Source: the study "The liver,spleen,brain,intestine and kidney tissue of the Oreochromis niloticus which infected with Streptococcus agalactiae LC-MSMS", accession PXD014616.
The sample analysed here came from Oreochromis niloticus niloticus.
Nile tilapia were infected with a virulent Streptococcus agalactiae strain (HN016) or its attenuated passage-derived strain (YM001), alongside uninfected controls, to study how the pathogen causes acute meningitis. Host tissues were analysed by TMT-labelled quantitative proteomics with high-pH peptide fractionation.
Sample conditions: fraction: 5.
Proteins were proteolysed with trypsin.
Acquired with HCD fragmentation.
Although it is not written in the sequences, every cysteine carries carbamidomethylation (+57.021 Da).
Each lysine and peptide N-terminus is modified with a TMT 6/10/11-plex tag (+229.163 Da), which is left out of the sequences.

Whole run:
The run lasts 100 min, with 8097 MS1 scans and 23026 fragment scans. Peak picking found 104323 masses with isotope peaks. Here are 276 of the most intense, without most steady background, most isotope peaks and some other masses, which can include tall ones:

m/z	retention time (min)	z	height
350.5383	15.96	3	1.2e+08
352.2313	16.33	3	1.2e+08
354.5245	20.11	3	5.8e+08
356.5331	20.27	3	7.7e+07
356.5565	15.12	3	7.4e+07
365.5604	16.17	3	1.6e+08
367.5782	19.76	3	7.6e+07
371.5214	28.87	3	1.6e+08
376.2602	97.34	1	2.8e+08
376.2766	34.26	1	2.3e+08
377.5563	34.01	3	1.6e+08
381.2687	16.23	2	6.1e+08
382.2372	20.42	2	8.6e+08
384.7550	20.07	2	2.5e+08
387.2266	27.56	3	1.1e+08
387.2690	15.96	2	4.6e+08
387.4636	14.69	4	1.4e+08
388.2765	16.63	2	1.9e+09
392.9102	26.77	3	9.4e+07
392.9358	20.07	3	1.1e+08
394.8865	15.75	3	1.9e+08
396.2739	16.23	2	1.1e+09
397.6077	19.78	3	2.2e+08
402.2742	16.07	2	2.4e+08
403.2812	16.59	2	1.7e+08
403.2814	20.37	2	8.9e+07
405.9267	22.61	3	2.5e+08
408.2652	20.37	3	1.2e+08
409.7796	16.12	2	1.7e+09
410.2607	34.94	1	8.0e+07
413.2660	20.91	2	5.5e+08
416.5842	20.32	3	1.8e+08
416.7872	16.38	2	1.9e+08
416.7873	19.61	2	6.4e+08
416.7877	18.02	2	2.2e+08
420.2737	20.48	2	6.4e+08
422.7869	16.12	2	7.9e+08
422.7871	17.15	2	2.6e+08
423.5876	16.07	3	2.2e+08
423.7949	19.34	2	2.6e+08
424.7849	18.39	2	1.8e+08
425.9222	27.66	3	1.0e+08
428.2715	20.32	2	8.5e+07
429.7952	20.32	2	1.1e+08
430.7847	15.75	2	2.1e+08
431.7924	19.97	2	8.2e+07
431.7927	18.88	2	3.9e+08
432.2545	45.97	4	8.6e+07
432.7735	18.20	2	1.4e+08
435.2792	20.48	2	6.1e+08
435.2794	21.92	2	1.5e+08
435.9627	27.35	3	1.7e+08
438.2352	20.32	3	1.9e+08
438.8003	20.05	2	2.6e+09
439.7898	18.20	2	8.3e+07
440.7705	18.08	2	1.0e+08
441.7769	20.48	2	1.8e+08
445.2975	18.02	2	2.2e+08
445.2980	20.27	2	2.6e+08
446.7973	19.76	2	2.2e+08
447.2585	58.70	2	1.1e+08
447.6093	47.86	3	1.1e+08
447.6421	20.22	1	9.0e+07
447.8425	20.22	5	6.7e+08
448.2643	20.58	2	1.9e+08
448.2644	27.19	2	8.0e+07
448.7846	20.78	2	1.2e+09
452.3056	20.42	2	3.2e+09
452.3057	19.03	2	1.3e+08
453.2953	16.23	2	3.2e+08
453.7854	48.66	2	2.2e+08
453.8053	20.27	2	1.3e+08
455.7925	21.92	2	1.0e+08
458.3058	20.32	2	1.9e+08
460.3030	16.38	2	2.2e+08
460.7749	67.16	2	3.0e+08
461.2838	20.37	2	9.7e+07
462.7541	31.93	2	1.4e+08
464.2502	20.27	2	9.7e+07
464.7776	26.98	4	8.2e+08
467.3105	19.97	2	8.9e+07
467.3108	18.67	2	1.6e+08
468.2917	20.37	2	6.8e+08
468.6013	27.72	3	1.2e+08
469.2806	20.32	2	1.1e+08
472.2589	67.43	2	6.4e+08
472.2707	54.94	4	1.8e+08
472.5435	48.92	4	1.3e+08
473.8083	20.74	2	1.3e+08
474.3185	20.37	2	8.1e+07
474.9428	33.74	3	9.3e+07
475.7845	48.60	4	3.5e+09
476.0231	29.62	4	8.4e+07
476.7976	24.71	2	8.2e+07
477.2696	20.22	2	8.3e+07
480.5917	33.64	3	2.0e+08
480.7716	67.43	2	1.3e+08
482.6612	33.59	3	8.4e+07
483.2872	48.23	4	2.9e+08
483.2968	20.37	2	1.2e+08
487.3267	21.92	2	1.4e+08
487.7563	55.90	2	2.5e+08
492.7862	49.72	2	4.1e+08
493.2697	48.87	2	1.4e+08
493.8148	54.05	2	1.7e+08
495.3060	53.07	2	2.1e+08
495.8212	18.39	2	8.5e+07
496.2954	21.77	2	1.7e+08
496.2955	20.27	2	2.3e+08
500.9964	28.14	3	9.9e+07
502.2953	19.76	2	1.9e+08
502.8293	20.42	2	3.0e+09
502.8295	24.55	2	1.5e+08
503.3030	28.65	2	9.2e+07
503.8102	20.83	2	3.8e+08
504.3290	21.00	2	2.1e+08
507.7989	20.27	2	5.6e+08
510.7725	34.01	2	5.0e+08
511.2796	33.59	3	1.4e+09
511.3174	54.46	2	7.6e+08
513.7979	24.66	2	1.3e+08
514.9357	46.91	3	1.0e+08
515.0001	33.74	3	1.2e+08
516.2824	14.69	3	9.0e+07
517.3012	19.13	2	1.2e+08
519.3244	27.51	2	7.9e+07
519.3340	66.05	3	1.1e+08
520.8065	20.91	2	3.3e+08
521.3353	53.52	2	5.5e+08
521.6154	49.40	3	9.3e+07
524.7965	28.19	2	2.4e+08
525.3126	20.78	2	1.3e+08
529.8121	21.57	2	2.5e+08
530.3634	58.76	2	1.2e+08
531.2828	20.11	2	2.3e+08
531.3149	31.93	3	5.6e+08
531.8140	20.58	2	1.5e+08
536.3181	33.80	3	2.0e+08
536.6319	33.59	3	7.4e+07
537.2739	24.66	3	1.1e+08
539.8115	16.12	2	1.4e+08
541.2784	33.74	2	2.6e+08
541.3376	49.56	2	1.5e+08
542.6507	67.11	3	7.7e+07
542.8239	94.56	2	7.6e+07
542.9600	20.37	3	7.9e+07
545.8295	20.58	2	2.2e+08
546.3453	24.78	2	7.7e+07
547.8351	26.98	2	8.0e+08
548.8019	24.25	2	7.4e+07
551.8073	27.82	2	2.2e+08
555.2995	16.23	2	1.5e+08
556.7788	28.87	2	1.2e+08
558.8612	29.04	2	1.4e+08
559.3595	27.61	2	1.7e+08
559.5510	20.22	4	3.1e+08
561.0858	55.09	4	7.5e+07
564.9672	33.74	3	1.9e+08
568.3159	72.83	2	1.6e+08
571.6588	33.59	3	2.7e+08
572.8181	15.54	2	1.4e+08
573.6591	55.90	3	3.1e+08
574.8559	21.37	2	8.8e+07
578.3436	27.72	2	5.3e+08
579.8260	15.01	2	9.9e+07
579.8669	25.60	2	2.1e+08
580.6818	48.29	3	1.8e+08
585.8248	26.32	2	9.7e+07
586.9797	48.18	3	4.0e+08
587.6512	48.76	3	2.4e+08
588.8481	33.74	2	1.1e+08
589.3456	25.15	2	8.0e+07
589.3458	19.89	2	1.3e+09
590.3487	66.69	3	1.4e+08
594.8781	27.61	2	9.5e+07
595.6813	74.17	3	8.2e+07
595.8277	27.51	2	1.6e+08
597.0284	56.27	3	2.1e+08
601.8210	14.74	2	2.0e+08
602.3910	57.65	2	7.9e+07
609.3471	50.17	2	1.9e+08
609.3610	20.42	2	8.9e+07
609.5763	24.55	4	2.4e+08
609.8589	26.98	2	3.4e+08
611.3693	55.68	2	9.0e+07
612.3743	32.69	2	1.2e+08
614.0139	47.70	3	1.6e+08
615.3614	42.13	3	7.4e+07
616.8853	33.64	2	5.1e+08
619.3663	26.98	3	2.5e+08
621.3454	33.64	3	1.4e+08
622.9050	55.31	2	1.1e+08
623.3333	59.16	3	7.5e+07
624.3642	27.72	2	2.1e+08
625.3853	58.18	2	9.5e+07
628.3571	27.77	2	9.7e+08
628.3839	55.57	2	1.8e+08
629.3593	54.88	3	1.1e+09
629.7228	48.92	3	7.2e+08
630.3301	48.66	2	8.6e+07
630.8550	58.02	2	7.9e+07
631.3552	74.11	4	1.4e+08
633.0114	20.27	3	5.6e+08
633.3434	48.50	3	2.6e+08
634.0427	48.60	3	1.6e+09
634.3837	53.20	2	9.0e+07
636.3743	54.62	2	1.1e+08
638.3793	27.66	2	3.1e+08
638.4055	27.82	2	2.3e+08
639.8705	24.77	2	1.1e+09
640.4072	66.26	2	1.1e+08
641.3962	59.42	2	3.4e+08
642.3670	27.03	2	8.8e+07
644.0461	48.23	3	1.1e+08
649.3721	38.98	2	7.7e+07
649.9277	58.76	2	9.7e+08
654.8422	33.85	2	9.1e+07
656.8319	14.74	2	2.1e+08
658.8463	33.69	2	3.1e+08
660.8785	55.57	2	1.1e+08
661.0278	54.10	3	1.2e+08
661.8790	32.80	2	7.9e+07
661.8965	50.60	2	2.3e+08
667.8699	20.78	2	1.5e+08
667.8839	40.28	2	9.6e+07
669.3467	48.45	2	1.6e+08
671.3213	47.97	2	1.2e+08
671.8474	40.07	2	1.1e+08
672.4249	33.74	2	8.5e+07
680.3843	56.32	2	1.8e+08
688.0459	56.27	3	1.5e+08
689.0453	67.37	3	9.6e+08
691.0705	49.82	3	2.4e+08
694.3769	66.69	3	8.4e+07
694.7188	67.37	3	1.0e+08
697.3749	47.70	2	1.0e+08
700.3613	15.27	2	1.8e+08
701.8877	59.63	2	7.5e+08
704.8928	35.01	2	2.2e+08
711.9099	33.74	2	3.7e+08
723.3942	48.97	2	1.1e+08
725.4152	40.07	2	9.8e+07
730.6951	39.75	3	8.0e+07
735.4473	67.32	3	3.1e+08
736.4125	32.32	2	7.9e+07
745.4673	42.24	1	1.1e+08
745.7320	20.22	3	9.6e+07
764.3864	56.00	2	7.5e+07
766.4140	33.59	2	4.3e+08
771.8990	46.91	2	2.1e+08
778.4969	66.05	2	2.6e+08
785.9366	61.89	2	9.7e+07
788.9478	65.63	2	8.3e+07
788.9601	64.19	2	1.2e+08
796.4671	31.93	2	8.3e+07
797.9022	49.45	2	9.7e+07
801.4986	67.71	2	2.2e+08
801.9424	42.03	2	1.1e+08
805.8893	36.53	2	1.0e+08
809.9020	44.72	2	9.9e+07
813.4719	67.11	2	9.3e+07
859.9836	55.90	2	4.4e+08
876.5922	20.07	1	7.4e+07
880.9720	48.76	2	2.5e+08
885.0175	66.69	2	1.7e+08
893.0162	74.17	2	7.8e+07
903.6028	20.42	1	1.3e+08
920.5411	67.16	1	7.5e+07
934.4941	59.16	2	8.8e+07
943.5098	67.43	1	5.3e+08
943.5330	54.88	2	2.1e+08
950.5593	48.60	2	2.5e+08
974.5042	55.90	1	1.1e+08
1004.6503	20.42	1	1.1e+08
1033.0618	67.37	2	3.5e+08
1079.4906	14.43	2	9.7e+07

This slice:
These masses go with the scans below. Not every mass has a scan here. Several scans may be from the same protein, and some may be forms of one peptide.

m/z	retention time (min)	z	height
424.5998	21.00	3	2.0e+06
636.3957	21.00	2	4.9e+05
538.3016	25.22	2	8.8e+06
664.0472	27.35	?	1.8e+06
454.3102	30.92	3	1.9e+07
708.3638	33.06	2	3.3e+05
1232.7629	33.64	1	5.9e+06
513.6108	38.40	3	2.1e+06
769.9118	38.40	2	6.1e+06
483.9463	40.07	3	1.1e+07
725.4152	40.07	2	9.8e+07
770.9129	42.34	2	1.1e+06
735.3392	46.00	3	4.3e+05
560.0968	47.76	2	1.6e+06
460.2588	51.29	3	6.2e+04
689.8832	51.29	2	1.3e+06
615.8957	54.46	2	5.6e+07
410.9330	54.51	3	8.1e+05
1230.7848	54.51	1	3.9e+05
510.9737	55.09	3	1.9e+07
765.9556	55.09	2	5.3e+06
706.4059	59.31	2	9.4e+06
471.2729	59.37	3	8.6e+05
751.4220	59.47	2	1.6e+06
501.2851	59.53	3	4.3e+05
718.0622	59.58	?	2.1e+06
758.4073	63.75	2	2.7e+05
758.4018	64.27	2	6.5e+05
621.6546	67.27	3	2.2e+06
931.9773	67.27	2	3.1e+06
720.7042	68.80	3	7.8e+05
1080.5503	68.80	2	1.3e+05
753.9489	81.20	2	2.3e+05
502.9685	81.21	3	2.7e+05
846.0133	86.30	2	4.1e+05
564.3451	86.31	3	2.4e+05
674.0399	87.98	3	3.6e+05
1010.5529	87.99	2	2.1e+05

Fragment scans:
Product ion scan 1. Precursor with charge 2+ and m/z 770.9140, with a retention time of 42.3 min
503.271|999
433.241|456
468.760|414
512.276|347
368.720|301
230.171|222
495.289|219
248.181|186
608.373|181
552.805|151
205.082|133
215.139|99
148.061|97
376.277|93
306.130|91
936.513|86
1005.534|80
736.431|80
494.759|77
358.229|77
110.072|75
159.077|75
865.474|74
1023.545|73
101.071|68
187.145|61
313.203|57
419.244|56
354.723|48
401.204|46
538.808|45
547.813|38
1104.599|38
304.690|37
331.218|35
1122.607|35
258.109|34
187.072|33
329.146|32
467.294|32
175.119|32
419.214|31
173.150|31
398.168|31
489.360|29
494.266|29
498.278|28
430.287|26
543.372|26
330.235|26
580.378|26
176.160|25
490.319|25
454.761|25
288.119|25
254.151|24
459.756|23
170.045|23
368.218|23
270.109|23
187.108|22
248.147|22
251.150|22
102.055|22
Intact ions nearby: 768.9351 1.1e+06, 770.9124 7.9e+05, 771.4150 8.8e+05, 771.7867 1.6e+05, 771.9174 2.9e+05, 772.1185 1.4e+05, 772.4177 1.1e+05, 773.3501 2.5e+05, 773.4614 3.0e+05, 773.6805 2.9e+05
Fragment ions: Imm-Q (101.071), Imm-E (102.055), Imm-H (110.072), y1 (148.061), int AS (159.077), y2-18 (187.072), int SV (187.108), int LT-28 (187.145), y2 (205.082), int LT (215.139), whole tag (230.171), int HL (251.150), int QE (258.109), y3-18 (288.119), y3 (306.130), int QEA (329.146), a1 (330.235), b1 (358.229), y4-18 (401.204), y4 (419.214), b6-18^2 (459.756), a2 (467.294), b6^2 (468.760), b2 (495.289), b7-18^2 (503.271), b7^2 (512.276), b8-18^2 (552.805), a3 (580.378), b3 (608.373), b4 (736.431), b5 (865.474), b6 (936.513), b7-18 (1005.534), b7 (1023.545), b8-18 (1104.599), b8 (1122.607)
Hits:
- QHLQEASVLTGE [confident]

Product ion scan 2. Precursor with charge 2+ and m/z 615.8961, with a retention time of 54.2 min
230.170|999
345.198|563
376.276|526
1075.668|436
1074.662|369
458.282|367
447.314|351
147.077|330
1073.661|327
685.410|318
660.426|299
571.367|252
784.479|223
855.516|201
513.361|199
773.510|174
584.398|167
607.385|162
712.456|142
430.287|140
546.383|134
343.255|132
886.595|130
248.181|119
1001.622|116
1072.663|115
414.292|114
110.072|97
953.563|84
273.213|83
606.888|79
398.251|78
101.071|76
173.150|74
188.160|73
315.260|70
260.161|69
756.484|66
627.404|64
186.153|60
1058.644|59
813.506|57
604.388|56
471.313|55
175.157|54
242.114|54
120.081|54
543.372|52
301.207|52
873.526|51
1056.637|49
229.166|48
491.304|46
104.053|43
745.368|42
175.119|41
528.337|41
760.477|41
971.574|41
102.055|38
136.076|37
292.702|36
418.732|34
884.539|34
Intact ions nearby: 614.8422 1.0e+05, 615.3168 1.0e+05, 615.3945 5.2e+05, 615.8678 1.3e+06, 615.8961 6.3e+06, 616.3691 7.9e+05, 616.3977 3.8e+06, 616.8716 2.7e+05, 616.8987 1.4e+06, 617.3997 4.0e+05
Fragment ions: whole tag (230.170), b1 (345.198), y1 (376.276), a2 (430.287), y2 (447.314), b2 (458.282), a3 (543.372), y3 (546.383), b3 (571.367), precursor-18^2 (606.888), precursor-17^2 (607.385), y4 (660.426), b4 (685.410), y5-17 (756.484), y5 (773.510), b5 (784.479), b6 (855.516), y6 (886.595)
Hits:
- DLLNVAK [confident]

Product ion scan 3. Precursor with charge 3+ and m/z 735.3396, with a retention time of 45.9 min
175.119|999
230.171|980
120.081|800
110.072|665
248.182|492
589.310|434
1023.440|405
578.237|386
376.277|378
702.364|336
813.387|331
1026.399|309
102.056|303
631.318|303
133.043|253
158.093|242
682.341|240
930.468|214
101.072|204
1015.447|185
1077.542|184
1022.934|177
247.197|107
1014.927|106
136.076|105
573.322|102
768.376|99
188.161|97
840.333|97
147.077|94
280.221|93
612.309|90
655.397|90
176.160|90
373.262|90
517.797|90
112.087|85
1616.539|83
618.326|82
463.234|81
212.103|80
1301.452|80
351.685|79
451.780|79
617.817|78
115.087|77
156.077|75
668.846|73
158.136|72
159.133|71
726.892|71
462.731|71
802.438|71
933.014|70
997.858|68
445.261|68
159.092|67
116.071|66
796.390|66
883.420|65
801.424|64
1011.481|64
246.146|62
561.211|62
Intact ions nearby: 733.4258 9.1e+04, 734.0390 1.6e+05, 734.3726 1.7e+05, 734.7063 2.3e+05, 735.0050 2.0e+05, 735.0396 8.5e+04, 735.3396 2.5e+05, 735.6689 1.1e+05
Fragment ions: Imm-Q (101.072), Imm-E (102.056), Imm-R-17 (112.087), Imm-F (120.081), Imm-C(cam) (133.043), y1-17 (158.093), Imm-W (159.092), y1 (175.119), whole tag (230.171), b3^2 (451.780), y4-17 (561.211), y4 (578.237), b5^2 (589.310), b6^2 (617.817), b7^2 (682.341), b9^2 (813.387), y6 (840.333), y8 (1026.399), y10 (1301.452)
Hits:
- KWECDGEFDCQDR as its M+1 isotope [confident]

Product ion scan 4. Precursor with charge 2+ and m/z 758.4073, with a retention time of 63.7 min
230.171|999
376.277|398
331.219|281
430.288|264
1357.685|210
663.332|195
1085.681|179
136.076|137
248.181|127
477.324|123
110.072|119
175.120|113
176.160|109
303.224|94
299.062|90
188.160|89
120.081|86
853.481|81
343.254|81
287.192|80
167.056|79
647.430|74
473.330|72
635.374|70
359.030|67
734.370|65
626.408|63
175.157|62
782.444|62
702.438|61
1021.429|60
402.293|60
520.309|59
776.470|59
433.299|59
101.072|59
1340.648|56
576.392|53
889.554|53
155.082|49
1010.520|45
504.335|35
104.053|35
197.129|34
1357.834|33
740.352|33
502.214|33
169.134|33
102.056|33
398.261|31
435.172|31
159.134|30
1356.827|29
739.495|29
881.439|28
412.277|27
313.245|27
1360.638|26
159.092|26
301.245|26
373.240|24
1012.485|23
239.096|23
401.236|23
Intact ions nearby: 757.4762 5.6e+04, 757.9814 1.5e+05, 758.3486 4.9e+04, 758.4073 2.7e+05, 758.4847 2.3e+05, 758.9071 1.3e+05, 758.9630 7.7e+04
Fragment ions: Imm-Q (101.072), Imm-M (104.053), Imm-F (120.081), whole tag (230.171), b1 (287.192), a2 (373.240), y1 (376.277), b2 (401.236), y2 (504.335), a3 (520.309), y3 (635.374), b4 (663.332), b5 (734.370), y4 (782.444), y5 (853.481), b6 (881.439), b7 (1012.485)
Hits:
- GNFDAFMQK [confident]

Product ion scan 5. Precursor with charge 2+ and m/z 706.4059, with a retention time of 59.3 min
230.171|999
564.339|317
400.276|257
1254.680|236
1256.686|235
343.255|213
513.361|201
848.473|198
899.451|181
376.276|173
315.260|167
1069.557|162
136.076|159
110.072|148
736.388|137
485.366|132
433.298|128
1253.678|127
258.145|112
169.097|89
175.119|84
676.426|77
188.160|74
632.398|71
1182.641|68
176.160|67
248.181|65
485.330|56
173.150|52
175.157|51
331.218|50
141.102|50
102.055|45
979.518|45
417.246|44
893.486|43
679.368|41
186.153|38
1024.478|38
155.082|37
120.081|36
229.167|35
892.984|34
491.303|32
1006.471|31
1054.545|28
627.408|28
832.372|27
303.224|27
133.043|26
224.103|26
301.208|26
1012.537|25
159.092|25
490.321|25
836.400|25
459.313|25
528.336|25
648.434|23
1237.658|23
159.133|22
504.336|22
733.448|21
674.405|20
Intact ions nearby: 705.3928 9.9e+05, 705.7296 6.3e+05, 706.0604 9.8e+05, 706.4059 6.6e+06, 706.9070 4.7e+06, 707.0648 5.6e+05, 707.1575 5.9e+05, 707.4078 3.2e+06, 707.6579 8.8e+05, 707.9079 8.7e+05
Fragment ions: Imm-Y (136.076), whole tag (230.171), a1 (315.260), b1 (343.255), y1 (376.276), b2 (400.276), y2 (433.298), a3 (485.366), b3 (513.361), y3 (564.339), a4 (648.434), b4 (676.426), y4 (679.368), b5 (733.448), y5 (736.388), b6 (848.473), y6 (899.451), b7 (979.518), y7 (1012.537), y8 (1069.557)
Hits:
- LGIYGDMGK [confident]

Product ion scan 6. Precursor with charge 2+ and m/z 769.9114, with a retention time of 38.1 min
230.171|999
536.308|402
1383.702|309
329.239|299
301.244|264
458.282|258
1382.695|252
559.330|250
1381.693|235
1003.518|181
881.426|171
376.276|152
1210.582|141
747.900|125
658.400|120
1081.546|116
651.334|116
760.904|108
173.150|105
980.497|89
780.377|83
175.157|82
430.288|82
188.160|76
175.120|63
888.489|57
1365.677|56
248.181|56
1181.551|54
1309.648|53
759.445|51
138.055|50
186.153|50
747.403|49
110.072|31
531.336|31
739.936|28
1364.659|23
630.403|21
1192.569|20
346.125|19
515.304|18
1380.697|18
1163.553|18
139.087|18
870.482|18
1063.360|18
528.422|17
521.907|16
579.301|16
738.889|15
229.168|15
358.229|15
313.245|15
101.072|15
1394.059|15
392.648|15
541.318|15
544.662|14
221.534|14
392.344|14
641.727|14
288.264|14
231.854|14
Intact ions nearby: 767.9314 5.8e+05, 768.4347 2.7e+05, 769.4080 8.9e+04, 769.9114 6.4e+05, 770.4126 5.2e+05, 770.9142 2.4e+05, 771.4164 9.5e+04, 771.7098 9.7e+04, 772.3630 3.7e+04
Fragment ions: whole tag (230.171), y1 (376.276), b2 (430.288), a3 (531.336), y2 (536.308), b3-18 (541.318), b3 (559.330), y3 (651.334), b5 (759.445), precursor-18^2 (760.904), y4 (780.377), b6-18 (870.482), b6 (888.489), y6 (980.497), b7 (1003.518), b8 (1163.553)
Hits:
- SLELSEDCK [likely]
- SLLESEDCK [unlikely]

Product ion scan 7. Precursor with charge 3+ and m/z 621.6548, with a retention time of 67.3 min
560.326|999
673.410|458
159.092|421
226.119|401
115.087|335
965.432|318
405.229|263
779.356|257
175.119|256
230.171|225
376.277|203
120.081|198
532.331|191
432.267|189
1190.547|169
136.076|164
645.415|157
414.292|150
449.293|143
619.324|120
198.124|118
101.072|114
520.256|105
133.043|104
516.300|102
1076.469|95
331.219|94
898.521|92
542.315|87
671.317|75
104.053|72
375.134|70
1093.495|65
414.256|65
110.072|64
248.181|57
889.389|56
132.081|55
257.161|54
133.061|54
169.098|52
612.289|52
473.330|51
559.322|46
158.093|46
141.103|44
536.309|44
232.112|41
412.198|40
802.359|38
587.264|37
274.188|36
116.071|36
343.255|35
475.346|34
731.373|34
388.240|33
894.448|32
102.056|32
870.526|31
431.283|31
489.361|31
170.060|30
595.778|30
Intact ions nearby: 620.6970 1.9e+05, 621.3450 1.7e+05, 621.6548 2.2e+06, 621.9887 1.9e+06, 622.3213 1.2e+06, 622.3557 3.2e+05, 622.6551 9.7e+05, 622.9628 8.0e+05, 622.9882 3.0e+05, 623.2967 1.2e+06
Fragment ions: Imm-Q (101.072), Imm-M (104.053), Imm-C(cam) (133.043), y1-17 (158.093), Imm-W (159.092), y1 (175.119), int PQ-28 (198.124), int PQ (226.119), whole tag (230.171), y2-17 (257.161), y2 (274.188), b1 (331.219), int CVD (375.134), y3 (405.229), int PQW (412.198), b2-18 (414.256), b2 (432.267), y4 (520.256), a3 (532.331), b3-18 (542.315), b3 (560.326), y9-17^2 (587.264), y9^2 (595.778), y5 (619.324), a4 (645.415), b4 (673.410), y6 (779.356), a6 (870.526), b6 (898.521), y7 (965.432), y8-17 (1076.469), y8 (1093.495), y9 (1190.547)
Hits:
- TTQIPQWCVDMVR [confident]

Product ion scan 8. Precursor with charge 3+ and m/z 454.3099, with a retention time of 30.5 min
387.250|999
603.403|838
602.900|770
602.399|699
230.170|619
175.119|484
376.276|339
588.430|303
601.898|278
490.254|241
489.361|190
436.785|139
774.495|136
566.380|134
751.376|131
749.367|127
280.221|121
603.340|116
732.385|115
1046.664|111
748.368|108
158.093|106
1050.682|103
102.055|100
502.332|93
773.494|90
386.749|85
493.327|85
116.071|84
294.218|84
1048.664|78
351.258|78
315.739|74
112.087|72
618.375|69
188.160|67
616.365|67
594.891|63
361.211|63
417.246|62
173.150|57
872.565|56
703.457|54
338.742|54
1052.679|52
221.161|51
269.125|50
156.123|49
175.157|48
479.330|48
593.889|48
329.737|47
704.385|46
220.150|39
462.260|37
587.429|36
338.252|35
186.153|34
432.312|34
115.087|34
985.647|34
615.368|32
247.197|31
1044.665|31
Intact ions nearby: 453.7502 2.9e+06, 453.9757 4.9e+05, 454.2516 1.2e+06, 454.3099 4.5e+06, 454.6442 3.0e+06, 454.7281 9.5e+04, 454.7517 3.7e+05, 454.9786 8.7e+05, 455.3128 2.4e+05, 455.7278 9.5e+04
Fragment ions: none made
Hits: none found

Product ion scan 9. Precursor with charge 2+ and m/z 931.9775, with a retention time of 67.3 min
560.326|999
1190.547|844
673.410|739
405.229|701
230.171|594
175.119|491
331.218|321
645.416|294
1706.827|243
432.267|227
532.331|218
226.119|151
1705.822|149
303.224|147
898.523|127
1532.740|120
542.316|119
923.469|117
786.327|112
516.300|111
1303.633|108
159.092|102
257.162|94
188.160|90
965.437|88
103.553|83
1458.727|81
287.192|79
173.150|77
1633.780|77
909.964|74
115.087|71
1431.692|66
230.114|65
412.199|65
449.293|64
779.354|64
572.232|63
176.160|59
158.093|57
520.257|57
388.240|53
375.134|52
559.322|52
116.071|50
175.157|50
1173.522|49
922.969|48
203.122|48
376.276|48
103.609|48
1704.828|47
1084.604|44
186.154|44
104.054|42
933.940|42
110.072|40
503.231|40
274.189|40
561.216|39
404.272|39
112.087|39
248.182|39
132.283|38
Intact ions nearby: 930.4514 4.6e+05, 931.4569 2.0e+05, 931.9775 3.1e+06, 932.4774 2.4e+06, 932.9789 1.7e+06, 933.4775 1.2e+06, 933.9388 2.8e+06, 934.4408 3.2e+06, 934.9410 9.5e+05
Same neutral mass as scan 7, at another charge and at about the same time. Shared peaks include that scan's b6, y1, y2, y3, y4, y6, y7 and y9.
Fragment ions: Imm-M (104.054), Imm-R-17 (112.087), y1-17 (158.093), Imm-W (159.092), y1 (175.119), int PQ (226.119), int TQ (230.114), whole tag (230.171), y2-17 (257.162), y2 (274.189), a1 (303.224), b1 (331.218), int CVD (375.134), a2 (404.272), y3 (405.229), int PQW (412.199), b2 (432.267), y4-17 (503.231), y4 (520.257), a3 (532.331), b3-18 (542.316), b3 (560.326), int WCVD (561.216), int PQWC (572.232), a4 (645.416), b4 (673.410), y6 (779.354), int PQWCVD (786.327), b6 (898.523), precursor-18^2 (922.969), precursor-17^2 (923.469), y7 (965.437), b7 (1084.604), y9-17 (1173.522), y9 (1190.547), y10 (1303.633), y11 (1431.692), b10 (1458.727), y12 (1532.740)
Hits:
- TTQIPQWCVDMVR [confident]

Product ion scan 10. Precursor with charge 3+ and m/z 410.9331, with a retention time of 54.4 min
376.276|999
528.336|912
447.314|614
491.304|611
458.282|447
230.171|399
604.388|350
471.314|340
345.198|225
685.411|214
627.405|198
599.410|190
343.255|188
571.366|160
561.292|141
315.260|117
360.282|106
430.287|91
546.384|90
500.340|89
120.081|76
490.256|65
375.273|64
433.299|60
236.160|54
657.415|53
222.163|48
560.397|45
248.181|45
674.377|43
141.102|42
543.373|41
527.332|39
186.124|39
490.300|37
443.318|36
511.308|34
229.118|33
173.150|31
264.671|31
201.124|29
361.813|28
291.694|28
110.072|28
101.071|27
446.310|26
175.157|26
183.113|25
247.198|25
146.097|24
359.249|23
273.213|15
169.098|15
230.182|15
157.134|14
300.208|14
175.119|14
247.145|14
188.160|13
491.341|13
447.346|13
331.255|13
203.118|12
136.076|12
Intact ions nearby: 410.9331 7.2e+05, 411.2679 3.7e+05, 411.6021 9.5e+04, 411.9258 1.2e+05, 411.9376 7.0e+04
Same neutral mass as scan 2, at another charge and at about the same time. Shared peaks include that scan's b1, b2, b3, b4, y1, y2 and y3.
Fragment ions: whole tag (230.171), b1 (345.198), y1-17 (359.249), y1 (376.276), a2 (430.287), y2 (447.314), b2 (458.282), a3 (543.373), y3 (546.384), b3 (571.366), a4 (657.415), b4 (685.411)
Hits:
- DLLNVAK [confident]

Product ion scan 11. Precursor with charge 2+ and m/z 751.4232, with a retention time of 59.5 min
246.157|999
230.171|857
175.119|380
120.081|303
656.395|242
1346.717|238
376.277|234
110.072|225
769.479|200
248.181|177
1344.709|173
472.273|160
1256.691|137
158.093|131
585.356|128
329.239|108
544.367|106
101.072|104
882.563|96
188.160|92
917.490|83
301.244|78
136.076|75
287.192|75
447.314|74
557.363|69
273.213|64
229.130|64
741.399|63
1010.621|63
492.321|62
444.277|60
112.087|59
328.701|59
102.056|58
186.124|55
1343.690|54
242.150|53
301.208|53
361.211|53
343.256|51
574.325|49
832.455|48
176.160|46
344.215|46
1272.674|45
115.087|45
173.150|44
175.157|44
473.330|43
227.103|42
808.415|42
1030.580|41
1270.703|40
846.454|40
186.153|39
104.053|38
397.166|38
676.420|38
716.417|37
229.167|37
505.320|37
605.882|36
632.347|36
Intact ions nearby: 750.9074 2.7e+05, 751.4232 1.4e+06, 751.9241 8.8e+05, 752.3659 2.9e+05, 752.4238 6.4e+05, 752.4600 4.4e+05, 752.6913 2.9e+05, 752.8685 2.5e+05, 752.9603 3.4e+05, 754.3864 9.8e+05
Fragment ions: Imm-Q (101.072), Imm-M (104.053), Imm-R-17 (112.087), y1-17 (158.093), y1 (175.119), y2-17 (229.130), whole tag (230.171), int QI (242.150), y2 (246.157), b1 (287.192), b2 (344.215), a3 (444.277), b3 (472.273), a4 (557.363), b4 (585.356), b5 (656.395), b6 (769.479), y7 (846.454), b7 (882.563), y8 (917.490), b8 (1010.621), y9 (1030.580), b10 (1256.691)
Hits:
- GGQIALLQMDAR [confident]

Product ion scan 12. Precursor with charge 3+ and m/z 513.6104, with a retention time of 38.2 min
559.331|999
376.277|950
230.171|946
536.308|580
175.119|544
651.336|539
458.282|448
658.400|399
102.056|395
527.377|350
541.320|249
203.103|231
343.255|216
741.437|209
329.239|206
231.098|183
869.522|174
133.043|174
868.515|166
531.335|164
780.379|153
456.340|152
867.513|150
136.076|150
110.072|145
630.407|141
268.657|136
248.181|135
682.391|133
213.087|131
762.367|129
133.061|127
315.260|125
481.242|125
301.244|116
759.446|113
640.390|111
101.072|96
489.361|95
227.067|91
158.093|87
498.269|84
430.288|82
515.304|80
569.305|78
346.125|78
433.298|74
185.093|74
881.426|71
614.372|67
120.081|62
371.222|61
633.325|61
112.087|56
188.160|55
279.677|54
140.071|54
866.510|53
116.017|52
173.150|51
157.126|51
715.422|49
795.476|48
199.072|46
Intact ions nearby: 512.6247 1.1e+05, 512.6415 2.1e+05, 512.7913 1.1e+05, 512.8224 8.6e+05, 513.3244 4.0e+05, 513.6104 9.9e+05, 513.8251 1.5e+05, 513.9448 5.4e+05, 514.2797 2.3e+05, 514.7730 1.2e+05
Fragment ions: Imm-E (102.056), Imm-C(cam) (133.043), whole tag (230.171), y2^2 (268.657), int ESE (346.125), y1 (376.277), b2 (430.288), y2 (536.308), y3-18 (633.325), y3 (651.336), b5-18 (741.437), b5 (759.446), y4-18 (762.367), y4 (780.379)
Hits:
- SLLESEDCK [probable]
- SLELSEDCK [unlikely]

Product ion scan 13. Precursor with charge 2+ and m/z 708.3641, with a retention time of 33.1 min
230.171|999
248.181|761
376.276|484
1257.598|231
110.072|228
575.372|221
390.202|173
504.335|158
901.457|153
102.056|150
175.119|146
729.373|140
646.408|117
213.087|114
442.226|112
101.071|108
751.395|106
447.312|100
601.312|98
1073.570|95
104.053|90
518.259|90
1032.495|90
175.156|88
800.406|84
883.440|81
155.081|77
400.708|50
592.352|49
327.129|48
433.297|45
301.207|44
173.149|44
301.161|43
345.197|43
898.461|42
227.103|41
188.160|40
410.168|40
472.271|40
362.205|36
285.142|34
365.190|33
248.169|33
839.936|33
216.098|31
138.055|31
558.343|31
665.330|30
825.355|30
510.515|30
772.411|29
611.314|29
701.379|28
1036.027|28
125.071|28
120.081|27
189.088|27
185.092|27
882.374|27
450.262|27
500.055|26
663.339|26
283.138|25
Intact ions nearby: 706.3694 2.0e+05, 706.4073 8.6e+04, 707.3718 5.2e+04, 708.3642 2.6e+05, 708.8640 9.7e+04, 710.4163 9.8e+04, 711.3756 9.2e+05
Fragment ions: Imm-Q (101.071), Imm-F (120.081), whole tag (230.171), a1 (362.205), y1 (376.276), b1 (390.202), y2 (433.297), b2 (518.259), b3 (665.330), y5 (751.395), b4 (825.355), b5 (882.374), y6 (898.461)
Hits:
- CQFCGTGK [confident]

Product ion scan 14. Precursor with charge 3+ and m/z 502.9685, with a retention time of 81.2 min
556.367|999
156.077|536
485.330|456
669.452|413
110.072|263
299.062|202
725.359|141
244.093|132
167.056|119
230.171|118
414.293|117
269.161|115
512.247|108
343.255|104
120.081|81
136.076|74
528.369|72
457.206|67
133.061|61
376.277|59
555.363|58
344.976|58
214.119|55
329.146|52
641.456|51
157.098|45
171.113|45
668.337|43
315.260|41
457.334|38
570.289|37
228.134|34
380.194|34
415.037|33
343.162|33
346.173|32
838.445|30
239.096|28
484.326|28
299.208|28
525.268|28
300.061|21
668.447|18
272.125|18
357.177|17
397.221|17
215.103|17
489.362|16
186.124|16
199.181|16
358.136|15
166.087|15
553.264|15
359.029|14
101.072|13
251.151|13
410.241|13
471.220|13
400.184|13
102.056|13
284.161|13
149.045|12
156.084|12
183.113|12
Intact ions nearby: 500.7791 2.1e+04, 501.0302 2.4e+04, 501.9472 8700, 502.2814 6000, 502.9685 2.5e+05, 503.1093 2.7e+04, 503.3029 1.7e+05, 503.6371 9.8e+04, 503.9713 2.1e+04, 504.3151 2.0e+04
Fragment ions: Imm-Q (101.072), Imm-H (110.072), y1 (156.077), int GV (157.098), int LG (171.113), int AAA (214.119), int VD (215.103), int LGG (228.134), whole tag (230.171), int DQ (244.093), y2-18 (251.151), y2 (269.161), int GVD (272.125), a1 (315.260), int GGVD (329.146), int VDQ (343.162), b1 (343.255), int DQI (357.177), y3-17 (380.194), y3 (397.221), int GVDQ (400.184), b2 (414.293), a3 (457.334), b3 (485.330), y4 (512.247), a4 (528.369), b4 (556.367), a5 (641.456), y6 (668.337), b5 (669.452), y7 (725.359), y8 (838.445)
Hits:
- LAAAILGGVDQIH [confident]

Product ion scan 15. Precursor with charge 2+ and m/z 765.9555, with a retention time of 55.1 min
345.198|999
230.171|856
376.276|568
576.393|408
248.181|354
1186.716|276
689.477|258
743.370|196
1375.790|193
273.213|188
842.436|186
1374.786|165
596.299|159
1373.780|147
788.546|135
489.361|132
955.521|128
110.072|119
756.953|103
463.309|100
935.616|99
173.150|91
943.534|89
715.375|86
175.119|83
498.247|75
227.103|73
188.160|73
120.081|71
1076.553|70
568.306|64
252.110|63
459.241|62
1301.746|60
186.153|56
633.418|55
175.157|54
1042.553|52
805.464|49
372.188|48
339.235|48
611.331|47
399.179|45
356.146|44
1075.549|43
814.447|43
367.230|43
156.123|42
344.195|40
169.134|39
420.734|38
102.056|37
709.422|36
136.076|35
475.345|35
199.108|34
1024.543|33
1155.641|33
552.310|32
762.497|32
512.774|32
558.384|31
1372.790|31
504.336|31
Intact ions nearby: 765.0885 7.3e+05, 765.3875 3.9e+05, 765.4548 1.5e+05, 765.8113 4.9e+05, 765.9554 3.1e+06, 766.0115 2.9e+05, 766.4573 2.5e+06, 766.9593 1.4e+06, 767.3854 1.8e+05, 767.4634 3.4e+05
Fragment ions: Imm-H (110.072), Imm-F (120.081), whole tag (230.171), int GGH (252.110), b1 (345.198), b5^2 (372.188), y1 (376.276), int GGHF (399.179), b3 (459.241), y2 (489.361), b8-18^2 (512.774), y3-18 (558.384), a4 (568.306), y3 (576.393), b4 (596.299), y4 (689.477), a5 (715.375), b5 (743.370), precursor-18^2 (756.953), y5 (788.546), a6 (814.447), b6 (842.436), y6 (935.616), b7 (955.521), b8-18 (1024.543), b8 (1042.553), b9 (1155.641), y9 (1186.716)
Hits:
- N(deam)GGHFVISIK [confident]

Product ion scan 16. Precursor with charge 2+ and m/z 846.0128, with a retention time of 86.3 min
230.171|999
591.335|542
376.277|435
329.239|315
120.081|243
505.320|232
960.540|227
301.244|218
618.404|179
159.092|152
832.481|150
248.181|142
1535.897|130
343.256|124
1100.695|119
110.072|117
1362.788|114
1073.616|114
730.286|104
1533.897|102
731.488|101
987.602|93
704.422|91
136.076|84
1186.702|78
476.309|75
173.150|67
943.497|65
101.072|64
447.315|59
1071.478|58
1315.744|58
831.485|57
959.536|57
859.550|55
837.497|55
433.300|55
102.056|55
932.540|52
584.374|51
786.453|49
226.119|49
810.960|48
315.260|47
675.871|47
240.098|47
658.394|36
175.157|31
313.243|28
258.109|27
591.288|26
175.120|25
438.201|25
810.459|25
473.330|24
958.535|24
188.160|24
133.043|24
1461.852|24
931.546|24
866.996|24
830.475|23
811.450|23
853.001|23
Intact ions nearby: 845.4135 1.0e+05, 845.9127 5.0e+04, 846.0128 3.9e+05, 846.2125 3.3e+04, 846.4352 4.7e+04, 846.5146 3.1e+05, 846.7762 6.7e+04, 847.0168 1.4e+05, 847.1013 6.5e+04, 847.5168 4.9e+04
Fragment ions: Imm-Q (101.072), Imm-E (102.056), Imm-F (120.081), whole tag (230.171), a1 (301.244), b1 (329.239), y1 (376.277), b2 (476.309), y2 (505.320), b3 (591.335), y3 (618.404), b4 (704.422), y4 (731.488), b5 (832.481), precursor-17^2 (837.497), y5 (859.550), a6 (932.540), b6-17 (943.497), b6 (960.540), y6 (987.602), b7 (1073.616), y7 (1100.695), b8 (1186.702), b9 (1315.744), y9 (1362.788)
Hits:
- VFDLQQLIEK [confident]

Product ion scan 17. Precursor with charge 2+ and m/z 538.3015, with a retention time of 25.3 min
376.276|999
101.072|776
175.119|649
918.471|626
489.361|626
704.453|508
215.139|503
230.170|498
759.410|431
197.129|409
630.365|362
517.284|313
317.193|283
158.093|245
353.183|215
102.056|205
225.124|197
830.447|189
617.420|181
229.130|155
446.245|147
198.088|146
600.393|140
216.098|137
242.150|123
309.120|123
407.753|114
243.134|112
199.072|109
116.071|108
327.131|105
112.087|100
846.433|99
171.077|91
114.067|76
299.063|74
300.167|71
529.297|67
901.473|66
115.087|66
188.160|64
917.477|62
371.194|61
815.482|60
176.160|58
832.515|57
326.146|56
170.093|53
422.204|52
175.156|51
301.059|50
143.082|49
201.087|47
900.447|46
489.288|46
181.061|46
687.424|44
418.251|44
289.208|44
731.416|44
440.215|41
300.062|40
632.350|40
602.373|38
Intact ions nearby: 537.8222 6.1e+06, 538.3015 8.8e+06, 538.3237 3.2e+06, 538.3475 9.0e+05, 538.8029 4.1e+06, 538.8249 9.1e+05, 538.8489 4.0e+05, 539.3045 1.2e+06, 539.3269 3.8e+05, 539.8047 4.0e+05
Fragment ions: Imm-E (102.056), Imm-R-17 (112.087), y1-17 (158.093), y1 (175.119), y2-17 (229.130), whole tag (230.170), a1 (289.208), y3-17 (300.167), y3 (317.193), y7-18^2 (371.194), precursor-18^2 (529.297), a4 (602.373), b4 (630.365), a5 (731.416), b5 (759.410), b6 (830.447), b7 (901.473)
Hits:
- SLAEEAAR [possible]
- SEALEAAR [unlikely]

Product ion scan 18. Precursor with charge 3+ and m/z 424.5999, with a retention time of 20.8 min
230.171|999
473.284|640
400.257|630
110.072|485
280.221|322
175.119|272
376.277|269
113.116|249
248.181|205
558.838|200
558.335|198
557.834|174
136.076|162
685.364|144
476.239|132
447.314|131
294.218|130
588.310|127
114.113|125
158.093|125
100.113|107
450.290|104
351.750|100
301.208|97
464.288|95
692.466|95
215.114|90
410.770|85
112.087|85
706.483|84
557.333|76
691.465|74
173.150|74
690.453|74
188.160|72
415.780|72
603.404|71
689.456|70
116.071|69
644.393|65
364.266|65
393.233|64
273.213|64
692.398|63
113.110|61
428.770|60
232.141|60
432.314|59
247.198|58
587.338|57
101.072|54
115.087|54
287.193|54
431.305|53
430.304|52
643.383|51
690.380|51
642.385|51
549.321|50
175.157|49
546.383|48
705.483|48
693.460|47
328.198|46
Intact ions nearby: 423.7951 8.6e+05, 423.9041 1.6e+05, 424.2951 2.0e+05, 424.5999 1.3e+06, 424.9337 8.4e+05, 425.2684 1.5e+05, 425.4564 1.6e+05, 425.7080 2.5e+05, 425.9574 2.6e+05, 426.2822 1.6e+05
Fragment ions: Imm-R-17 (112.087), y1-17 (158.093), y1 (175.119), y2-17 (215.114), whole tag (230.171), y2 (232.141), b1^2 (294.218), y3-17 (328.198), b3^2 (400.257), b4^2 (428.770), b5^2 (464.288), y5 (473.284), y6 (588.310), y7 (685.364)
Hits:
- KPN(deam)GAIGR [confident]

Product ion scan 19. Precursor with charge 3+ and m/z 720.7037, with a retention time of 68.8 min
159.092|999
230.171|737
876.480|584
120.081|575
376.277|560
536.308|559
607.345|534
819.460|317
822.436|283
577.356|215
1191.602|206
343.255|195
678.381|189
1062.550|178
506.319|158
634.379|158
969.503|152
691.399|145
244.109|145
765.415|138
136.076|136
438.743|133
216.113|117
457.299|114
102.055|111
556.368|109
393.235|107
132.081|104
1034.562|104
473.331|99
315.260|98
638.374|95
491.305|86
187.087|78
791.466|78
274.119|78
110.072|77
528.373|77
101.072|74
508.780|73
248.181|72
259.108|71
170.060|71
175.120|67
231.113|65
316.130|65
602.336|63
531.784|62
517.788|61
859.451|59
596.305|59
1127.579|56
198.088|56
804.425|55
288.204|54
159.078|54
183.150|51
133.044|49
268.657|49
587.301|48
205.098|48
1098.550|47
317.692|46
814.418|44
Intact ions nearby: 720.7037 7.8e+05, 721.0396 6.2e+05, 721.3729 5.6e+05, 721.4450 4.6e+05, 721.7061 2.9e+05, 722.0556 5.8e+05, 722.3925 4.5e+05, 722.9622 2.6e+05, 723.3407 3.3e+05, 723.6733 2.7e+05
Fragment ions: Imm-Q (101.072), Imm-E (102.055), Imm-F (120.081), Imm-C(cam) (133.044), Imm-Y (136.076), int SA (159.078), Imm-W (159.092), int FG (205.098), int GW-28 (216.113), whole tag (230.171), int GW (244.109), y2^2 (268.657), int WE (316.130), y1 (376.277), b1 (393.235), b2 (506.319), y2 (536.308), b3 (577.356), y3 (607.345), b4 (634.379), y4 (678.381), b5 (691.399), y5 (765.415), a6 (791.466), y6-18 (804.425), b6 (819.460), y6 (822.436), b7-17 (859.451), b7 (876.480), y7 (969.503), a8 (1034.562), b8 (1062.550), y8 (1098.550), b9 (1191.602)
Hits:
- YLAGGQGWEFGSAACK [confident]

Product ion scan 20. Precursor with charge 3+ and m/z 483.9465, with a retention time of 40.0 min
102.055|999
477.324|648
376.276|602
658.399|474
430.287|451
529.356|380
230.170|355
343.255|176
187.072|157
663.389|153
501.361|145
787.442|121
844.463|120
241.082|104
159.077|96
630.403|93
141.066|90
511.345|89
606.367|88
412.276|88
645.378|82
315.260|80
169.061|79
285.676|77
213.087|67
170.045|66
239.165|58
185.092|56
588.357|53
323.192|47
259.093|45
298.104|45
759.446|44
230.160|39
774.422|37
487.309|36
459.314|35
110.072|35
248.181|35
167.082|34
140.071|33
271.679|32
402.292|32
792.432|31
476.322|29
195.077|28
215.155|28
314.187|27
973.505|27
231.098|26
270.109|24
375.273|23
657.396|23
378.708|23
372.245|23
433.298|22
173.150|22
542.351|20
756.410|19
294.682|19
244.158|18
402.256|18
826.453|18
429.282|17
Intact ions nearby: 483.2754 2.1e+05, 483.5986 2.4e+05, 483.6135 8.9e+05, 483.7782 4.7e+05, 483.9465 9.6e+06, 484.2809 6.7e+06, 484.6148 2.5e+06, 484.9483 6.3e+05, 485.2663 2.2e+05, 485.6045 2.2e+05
Fragment ions: Imm-E (102.055), int EG-28 (159.077), int EG-18 (169.061), int EG (187.072), int ET-18 (213.087), y2-18^2 (230.160), whole tag (230.170), int ET (231.098), y2^2 (239.165), int EE-18 (241.082), int EE (259.093), y3-18^2 (294.682), a1 (315.260), y4-18^2 (323.192), b1 (343.255), y1 (376.276), a2 (402.292), b2-18 (412.276), b2 (430.287), y2-18 (459.314), y2 (477.324), a3 (501.361), b3-18 (511.345), b3 (529.356), y3-18 (588.357), y3 (606.367), a4 (630.403), y4-18 (645.378), b4 (658.399), y4 (663.389), a5 (759.446), y5-18 (774.422), b5 (787.442), y5 (792.432), b6-18 (826.453), b6 (844.463), b7 (973.505)
Hits:
- ISVEEGETK [confident]

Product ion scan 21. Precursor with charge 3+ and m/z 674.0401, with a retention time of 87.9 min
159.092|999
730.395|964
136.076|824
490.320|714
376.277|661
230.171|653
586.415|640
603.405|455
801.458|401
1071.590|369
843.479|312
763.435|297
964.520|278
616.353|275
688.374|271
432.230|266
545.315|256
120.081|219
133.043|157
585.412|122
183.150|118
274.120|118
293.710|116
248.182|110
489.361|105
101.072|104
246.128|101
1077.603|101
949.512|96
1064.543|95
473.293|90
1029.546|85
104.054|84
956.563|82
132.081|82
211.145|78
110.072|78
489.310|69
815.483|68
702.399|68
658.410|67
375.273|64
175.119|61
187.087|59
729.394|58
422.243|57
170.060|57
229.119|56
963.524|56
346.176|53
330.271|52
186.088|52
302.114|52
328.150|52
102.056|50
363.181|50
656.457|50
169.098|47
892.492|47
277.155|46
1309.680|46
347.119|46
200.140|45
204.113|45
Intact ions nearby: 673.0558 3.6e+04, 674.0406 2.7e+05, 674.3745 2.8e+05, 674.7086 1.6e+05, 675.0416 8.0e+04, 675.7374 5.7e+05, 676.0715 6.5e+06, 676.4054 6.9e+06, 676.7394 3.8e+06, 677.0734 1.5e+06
Fragment ions: Imm-C(cam) (133.043), Imm-W (159.092), int AN (186.088), int DI (229.119), whole tag (230.171), int DW-28 (274.120), int DW (302.114), int WC (347.119), y1 (376.277), b2 (432.230), y2-17 (473.293), y2 (490.320), b3 (545.315), y3 (603.405), b4 (616.353), a5 (702.399), y10-18^2 (729.394), b5 (730.395), y4 (763.435), a6 (815.483), b6 (843.479), y5 (949.512), b7 (956.563), y6 (1064.543), b8 (1071.590)
Hits:
- SDIANILDWCLNK [confident]

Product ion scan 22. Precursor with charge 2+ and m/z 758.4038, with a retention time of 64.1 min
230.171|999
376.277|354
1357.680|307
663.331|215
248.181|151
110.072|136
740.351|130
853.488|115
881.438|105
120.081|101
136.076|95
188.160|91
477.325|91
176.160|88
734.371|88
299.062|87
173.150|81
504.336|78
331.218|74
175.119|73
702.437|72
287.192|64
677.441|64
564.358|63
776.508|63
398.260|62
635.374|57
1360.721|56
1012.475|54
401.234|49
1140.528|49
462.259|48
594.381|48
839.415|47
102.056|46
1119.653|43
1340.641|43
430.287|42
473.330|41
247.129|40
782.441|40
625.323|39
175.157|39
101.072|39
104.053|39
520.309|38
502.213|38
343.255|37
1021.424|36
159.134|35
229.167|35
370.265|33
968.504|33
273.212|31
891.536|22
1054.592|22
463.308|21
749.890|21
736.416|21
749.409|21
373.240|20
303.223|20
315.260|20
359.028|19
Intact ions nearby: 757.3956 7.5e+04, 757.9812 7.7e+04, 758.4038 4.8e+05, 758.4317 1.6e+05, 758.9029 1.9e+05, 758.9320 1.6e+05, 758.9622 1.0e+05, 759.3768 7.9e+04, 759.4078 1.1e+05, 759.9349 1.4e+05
Same precursor as scan 4 and at about the same time. The peaks in common include scan 4's b5, b6, b7, y1, y2, y3, y4 and y5.
Fragment ions: Imm-Q (101.072), Imm-M (104.053), Imm-F (120.081), whole tag (230.171), b1 (287.192), a2 (373.240), y1 (376.277), b2 (401.234), y2 (504.336), a3 (520.309), y3 (635.374), b4 (663.331), b5 (734.371), precursor-18^2 (749.409), precursor-17^2 (749.890), y4 (782.441), y5 (853.488), b6 (881.438), y6 (968.504), b7 (1012.475), b8 (1140.528)
Hits:
- GNFDAFMQK [confident]

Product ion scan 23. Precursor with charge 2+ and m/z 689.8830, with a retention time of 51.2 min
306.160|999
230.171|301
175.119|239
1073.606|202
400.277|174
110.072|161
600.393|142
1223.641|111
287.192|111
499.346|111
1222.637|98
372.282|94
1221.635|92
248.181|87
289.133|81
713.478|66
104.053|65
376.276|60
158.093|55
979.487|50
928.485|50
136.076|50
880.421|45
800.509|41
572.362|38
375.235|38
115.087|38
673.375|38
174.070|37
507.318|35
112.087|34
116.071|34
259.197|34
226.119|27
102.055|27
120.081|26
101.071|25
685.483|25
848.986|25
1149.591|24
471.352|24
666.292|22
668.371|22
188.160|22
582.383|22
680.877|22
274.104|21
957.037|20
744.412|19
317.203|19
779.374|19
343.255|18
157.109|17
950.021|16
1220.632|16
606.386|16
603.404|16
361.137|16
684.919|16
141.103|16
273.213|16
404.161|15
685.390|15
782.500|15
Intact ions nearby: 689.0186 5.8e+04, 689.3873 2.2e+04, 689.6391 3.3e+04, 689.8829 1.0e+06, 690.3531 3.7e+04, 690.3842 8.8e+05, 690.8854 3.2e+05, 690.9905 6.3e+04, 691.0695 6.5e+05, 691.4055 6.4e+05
Fragment ions: Imm-M (104.053), Imm-R-17 (112.087), y1-18 (157.109), y1-17 (158.093), y1 (175.119), whole tag (230.171), a1 (259.197), int TGD (274.104), b1 (287.192), y2-17 (289.133), y2 (306.160), int STGD (361.137), a2 (372.282), b2 (400.277), y3-17 (404.161), a3 (471.352), b3 (499.346), b4-18 (582.383), b4 (600.393), y6 (666.292), precursor-18^2 (680.877), a5 (685.483), b5 (713.478), y7 (779.374), b6-18 (782.500), b6 (800.509), y8 (880.421), y9 (979.487), b9 (1073.606)
Hits:
- GIVTLSTGDMR [confident]

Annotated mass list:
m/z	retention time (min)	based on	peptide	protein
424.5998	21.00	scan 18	KPN(deam)GAIGR	DHX15
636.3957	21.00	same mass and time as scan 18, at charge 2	KPN(deam)GAIGR	DHX15
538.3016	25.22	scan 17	SLAEEAAR (only a guess)	-
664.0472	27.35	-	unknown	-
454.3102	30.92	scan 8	unknown	-
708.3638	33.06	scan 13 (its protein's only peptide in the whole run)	CQFCGTGK	LRP1 (rests on one peptide)
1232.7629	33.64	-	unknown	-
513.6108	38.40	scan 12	SLLESEDCK	-
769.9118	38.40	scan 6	SLELSEDCK (uncertain)	-
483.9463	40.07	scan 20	ISVEEGETK	FBLL1
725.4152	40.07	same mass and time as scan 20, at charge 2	ISVEEGETK	FBLL1
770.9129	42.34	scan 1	QHLQEASVLTGE	EXOSC4
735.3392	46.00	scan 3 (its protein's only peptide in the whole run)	KWECDGEFDCQDR as its M+1 isotope	LRP1 (rests on one peptide)
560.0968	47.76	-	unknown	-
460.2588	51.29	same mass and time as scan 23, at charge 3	GIVTLSTGDMR	RFC5
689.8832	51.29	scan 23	GIVTLSTGDMR	RFC5
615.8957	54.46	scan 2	DLLNVAK	FBLL1
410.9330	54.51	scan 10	DLLNVAK	FBLL1
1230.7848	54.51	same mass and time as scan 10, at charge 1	DLLNVAK	FBLL1
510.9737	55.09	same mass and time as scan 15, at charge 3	N(deam)GGHFVISIK	FBLL1
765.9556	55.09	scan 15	N(deam)GGHFVISIK	FBLL1
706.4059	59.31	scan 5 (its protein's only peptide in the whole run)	LGIYGDMGK	NAGA (rests on one peptide)
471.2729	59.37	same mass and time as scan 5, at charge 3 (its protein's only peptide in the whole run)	LGIYGDMGK	NAGA (rests on one peptide)
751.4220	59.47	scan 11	GGQIALLQMDAR	EXOSC4
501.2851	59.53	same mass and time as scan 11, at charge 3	GGQIALLQMDAR	EXOSC4
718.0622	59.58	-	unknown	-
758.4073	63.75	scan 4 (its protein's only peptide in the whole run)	GNFDAFMQK	GFPT2 (rests on one peptide)
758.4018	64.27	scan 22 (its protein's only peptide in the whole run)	GNFDAFMQK	GFPT2 (rests on one peptide)
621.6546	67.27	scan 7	TTQIPQWCVDMVR	DHX15
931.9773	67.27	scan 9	TTQIPQWCVDMVR	DHX15
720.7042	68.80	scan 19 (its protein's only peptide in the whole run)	YLAGGQGWEFGSAACK	LTB4R (rests on one peptide)
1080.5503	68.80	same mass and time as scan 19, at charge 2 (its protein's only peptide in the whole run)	YLAGGQGWEFGSAACK	LTB4R (rests on one peptide)
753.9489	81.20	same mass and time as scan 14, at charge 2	LAAAILGGVDQIH	FBLL1
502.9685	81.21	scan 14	LAAAILGGVDQIH	FBLL1
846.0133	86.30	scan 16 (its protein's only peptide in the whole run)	VFDLQQLIEK	Sterile alpha motif domain-containing protein 9 (A0A669BM63) (rests on one peptide)
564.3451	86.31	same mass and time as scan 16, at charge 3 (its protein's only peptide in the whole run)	VFDLQQLIEK	Sterile alpha motif domain-containing protein 9 (A0A669BM63) (rests on one peptide)
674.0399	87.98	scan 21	SDIANILDWCLNK	RFC5
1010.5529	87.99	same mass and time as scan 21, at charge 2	SDIANILDWCLNK	RFC5

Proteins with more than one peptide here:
- Scans 1 and 11: 2 peptides of Exosome complex component RRP41 (EXOSC4, I3JT87). These scans cover residues 193-204 and 234-245 of its 245 residues.
- Scans 2, 10, 14, 15 and 20: 4 peptides of rRNA 2'-O-methyltransferase fibrillarin (FBLL1, I3JMN4). These scans cover residues 122-130, 143-155, 198-204 and 255-264 of its 320 residues.
- Scans 3 and 13: 2 peptides of LDL receptor related protein 1 (LRP1, I3K2K0). These scans cover residues 2865-2877 and 4325-4332 of its 4530 residues.
- Scans 7, 9 and 18: 2 peptides of ATP-dependent RNA helicase DHX15 (DHX15, A0A669DYP2). These scans cover residues 147-159 and 388-395 of its 775 residues.
- Scans 21 and 23: 2 peptides of Activator 1 subunit 5 (RFC5, I3JWQ7). These scans cover residues 204-214 and 245-257 of its 341 residues.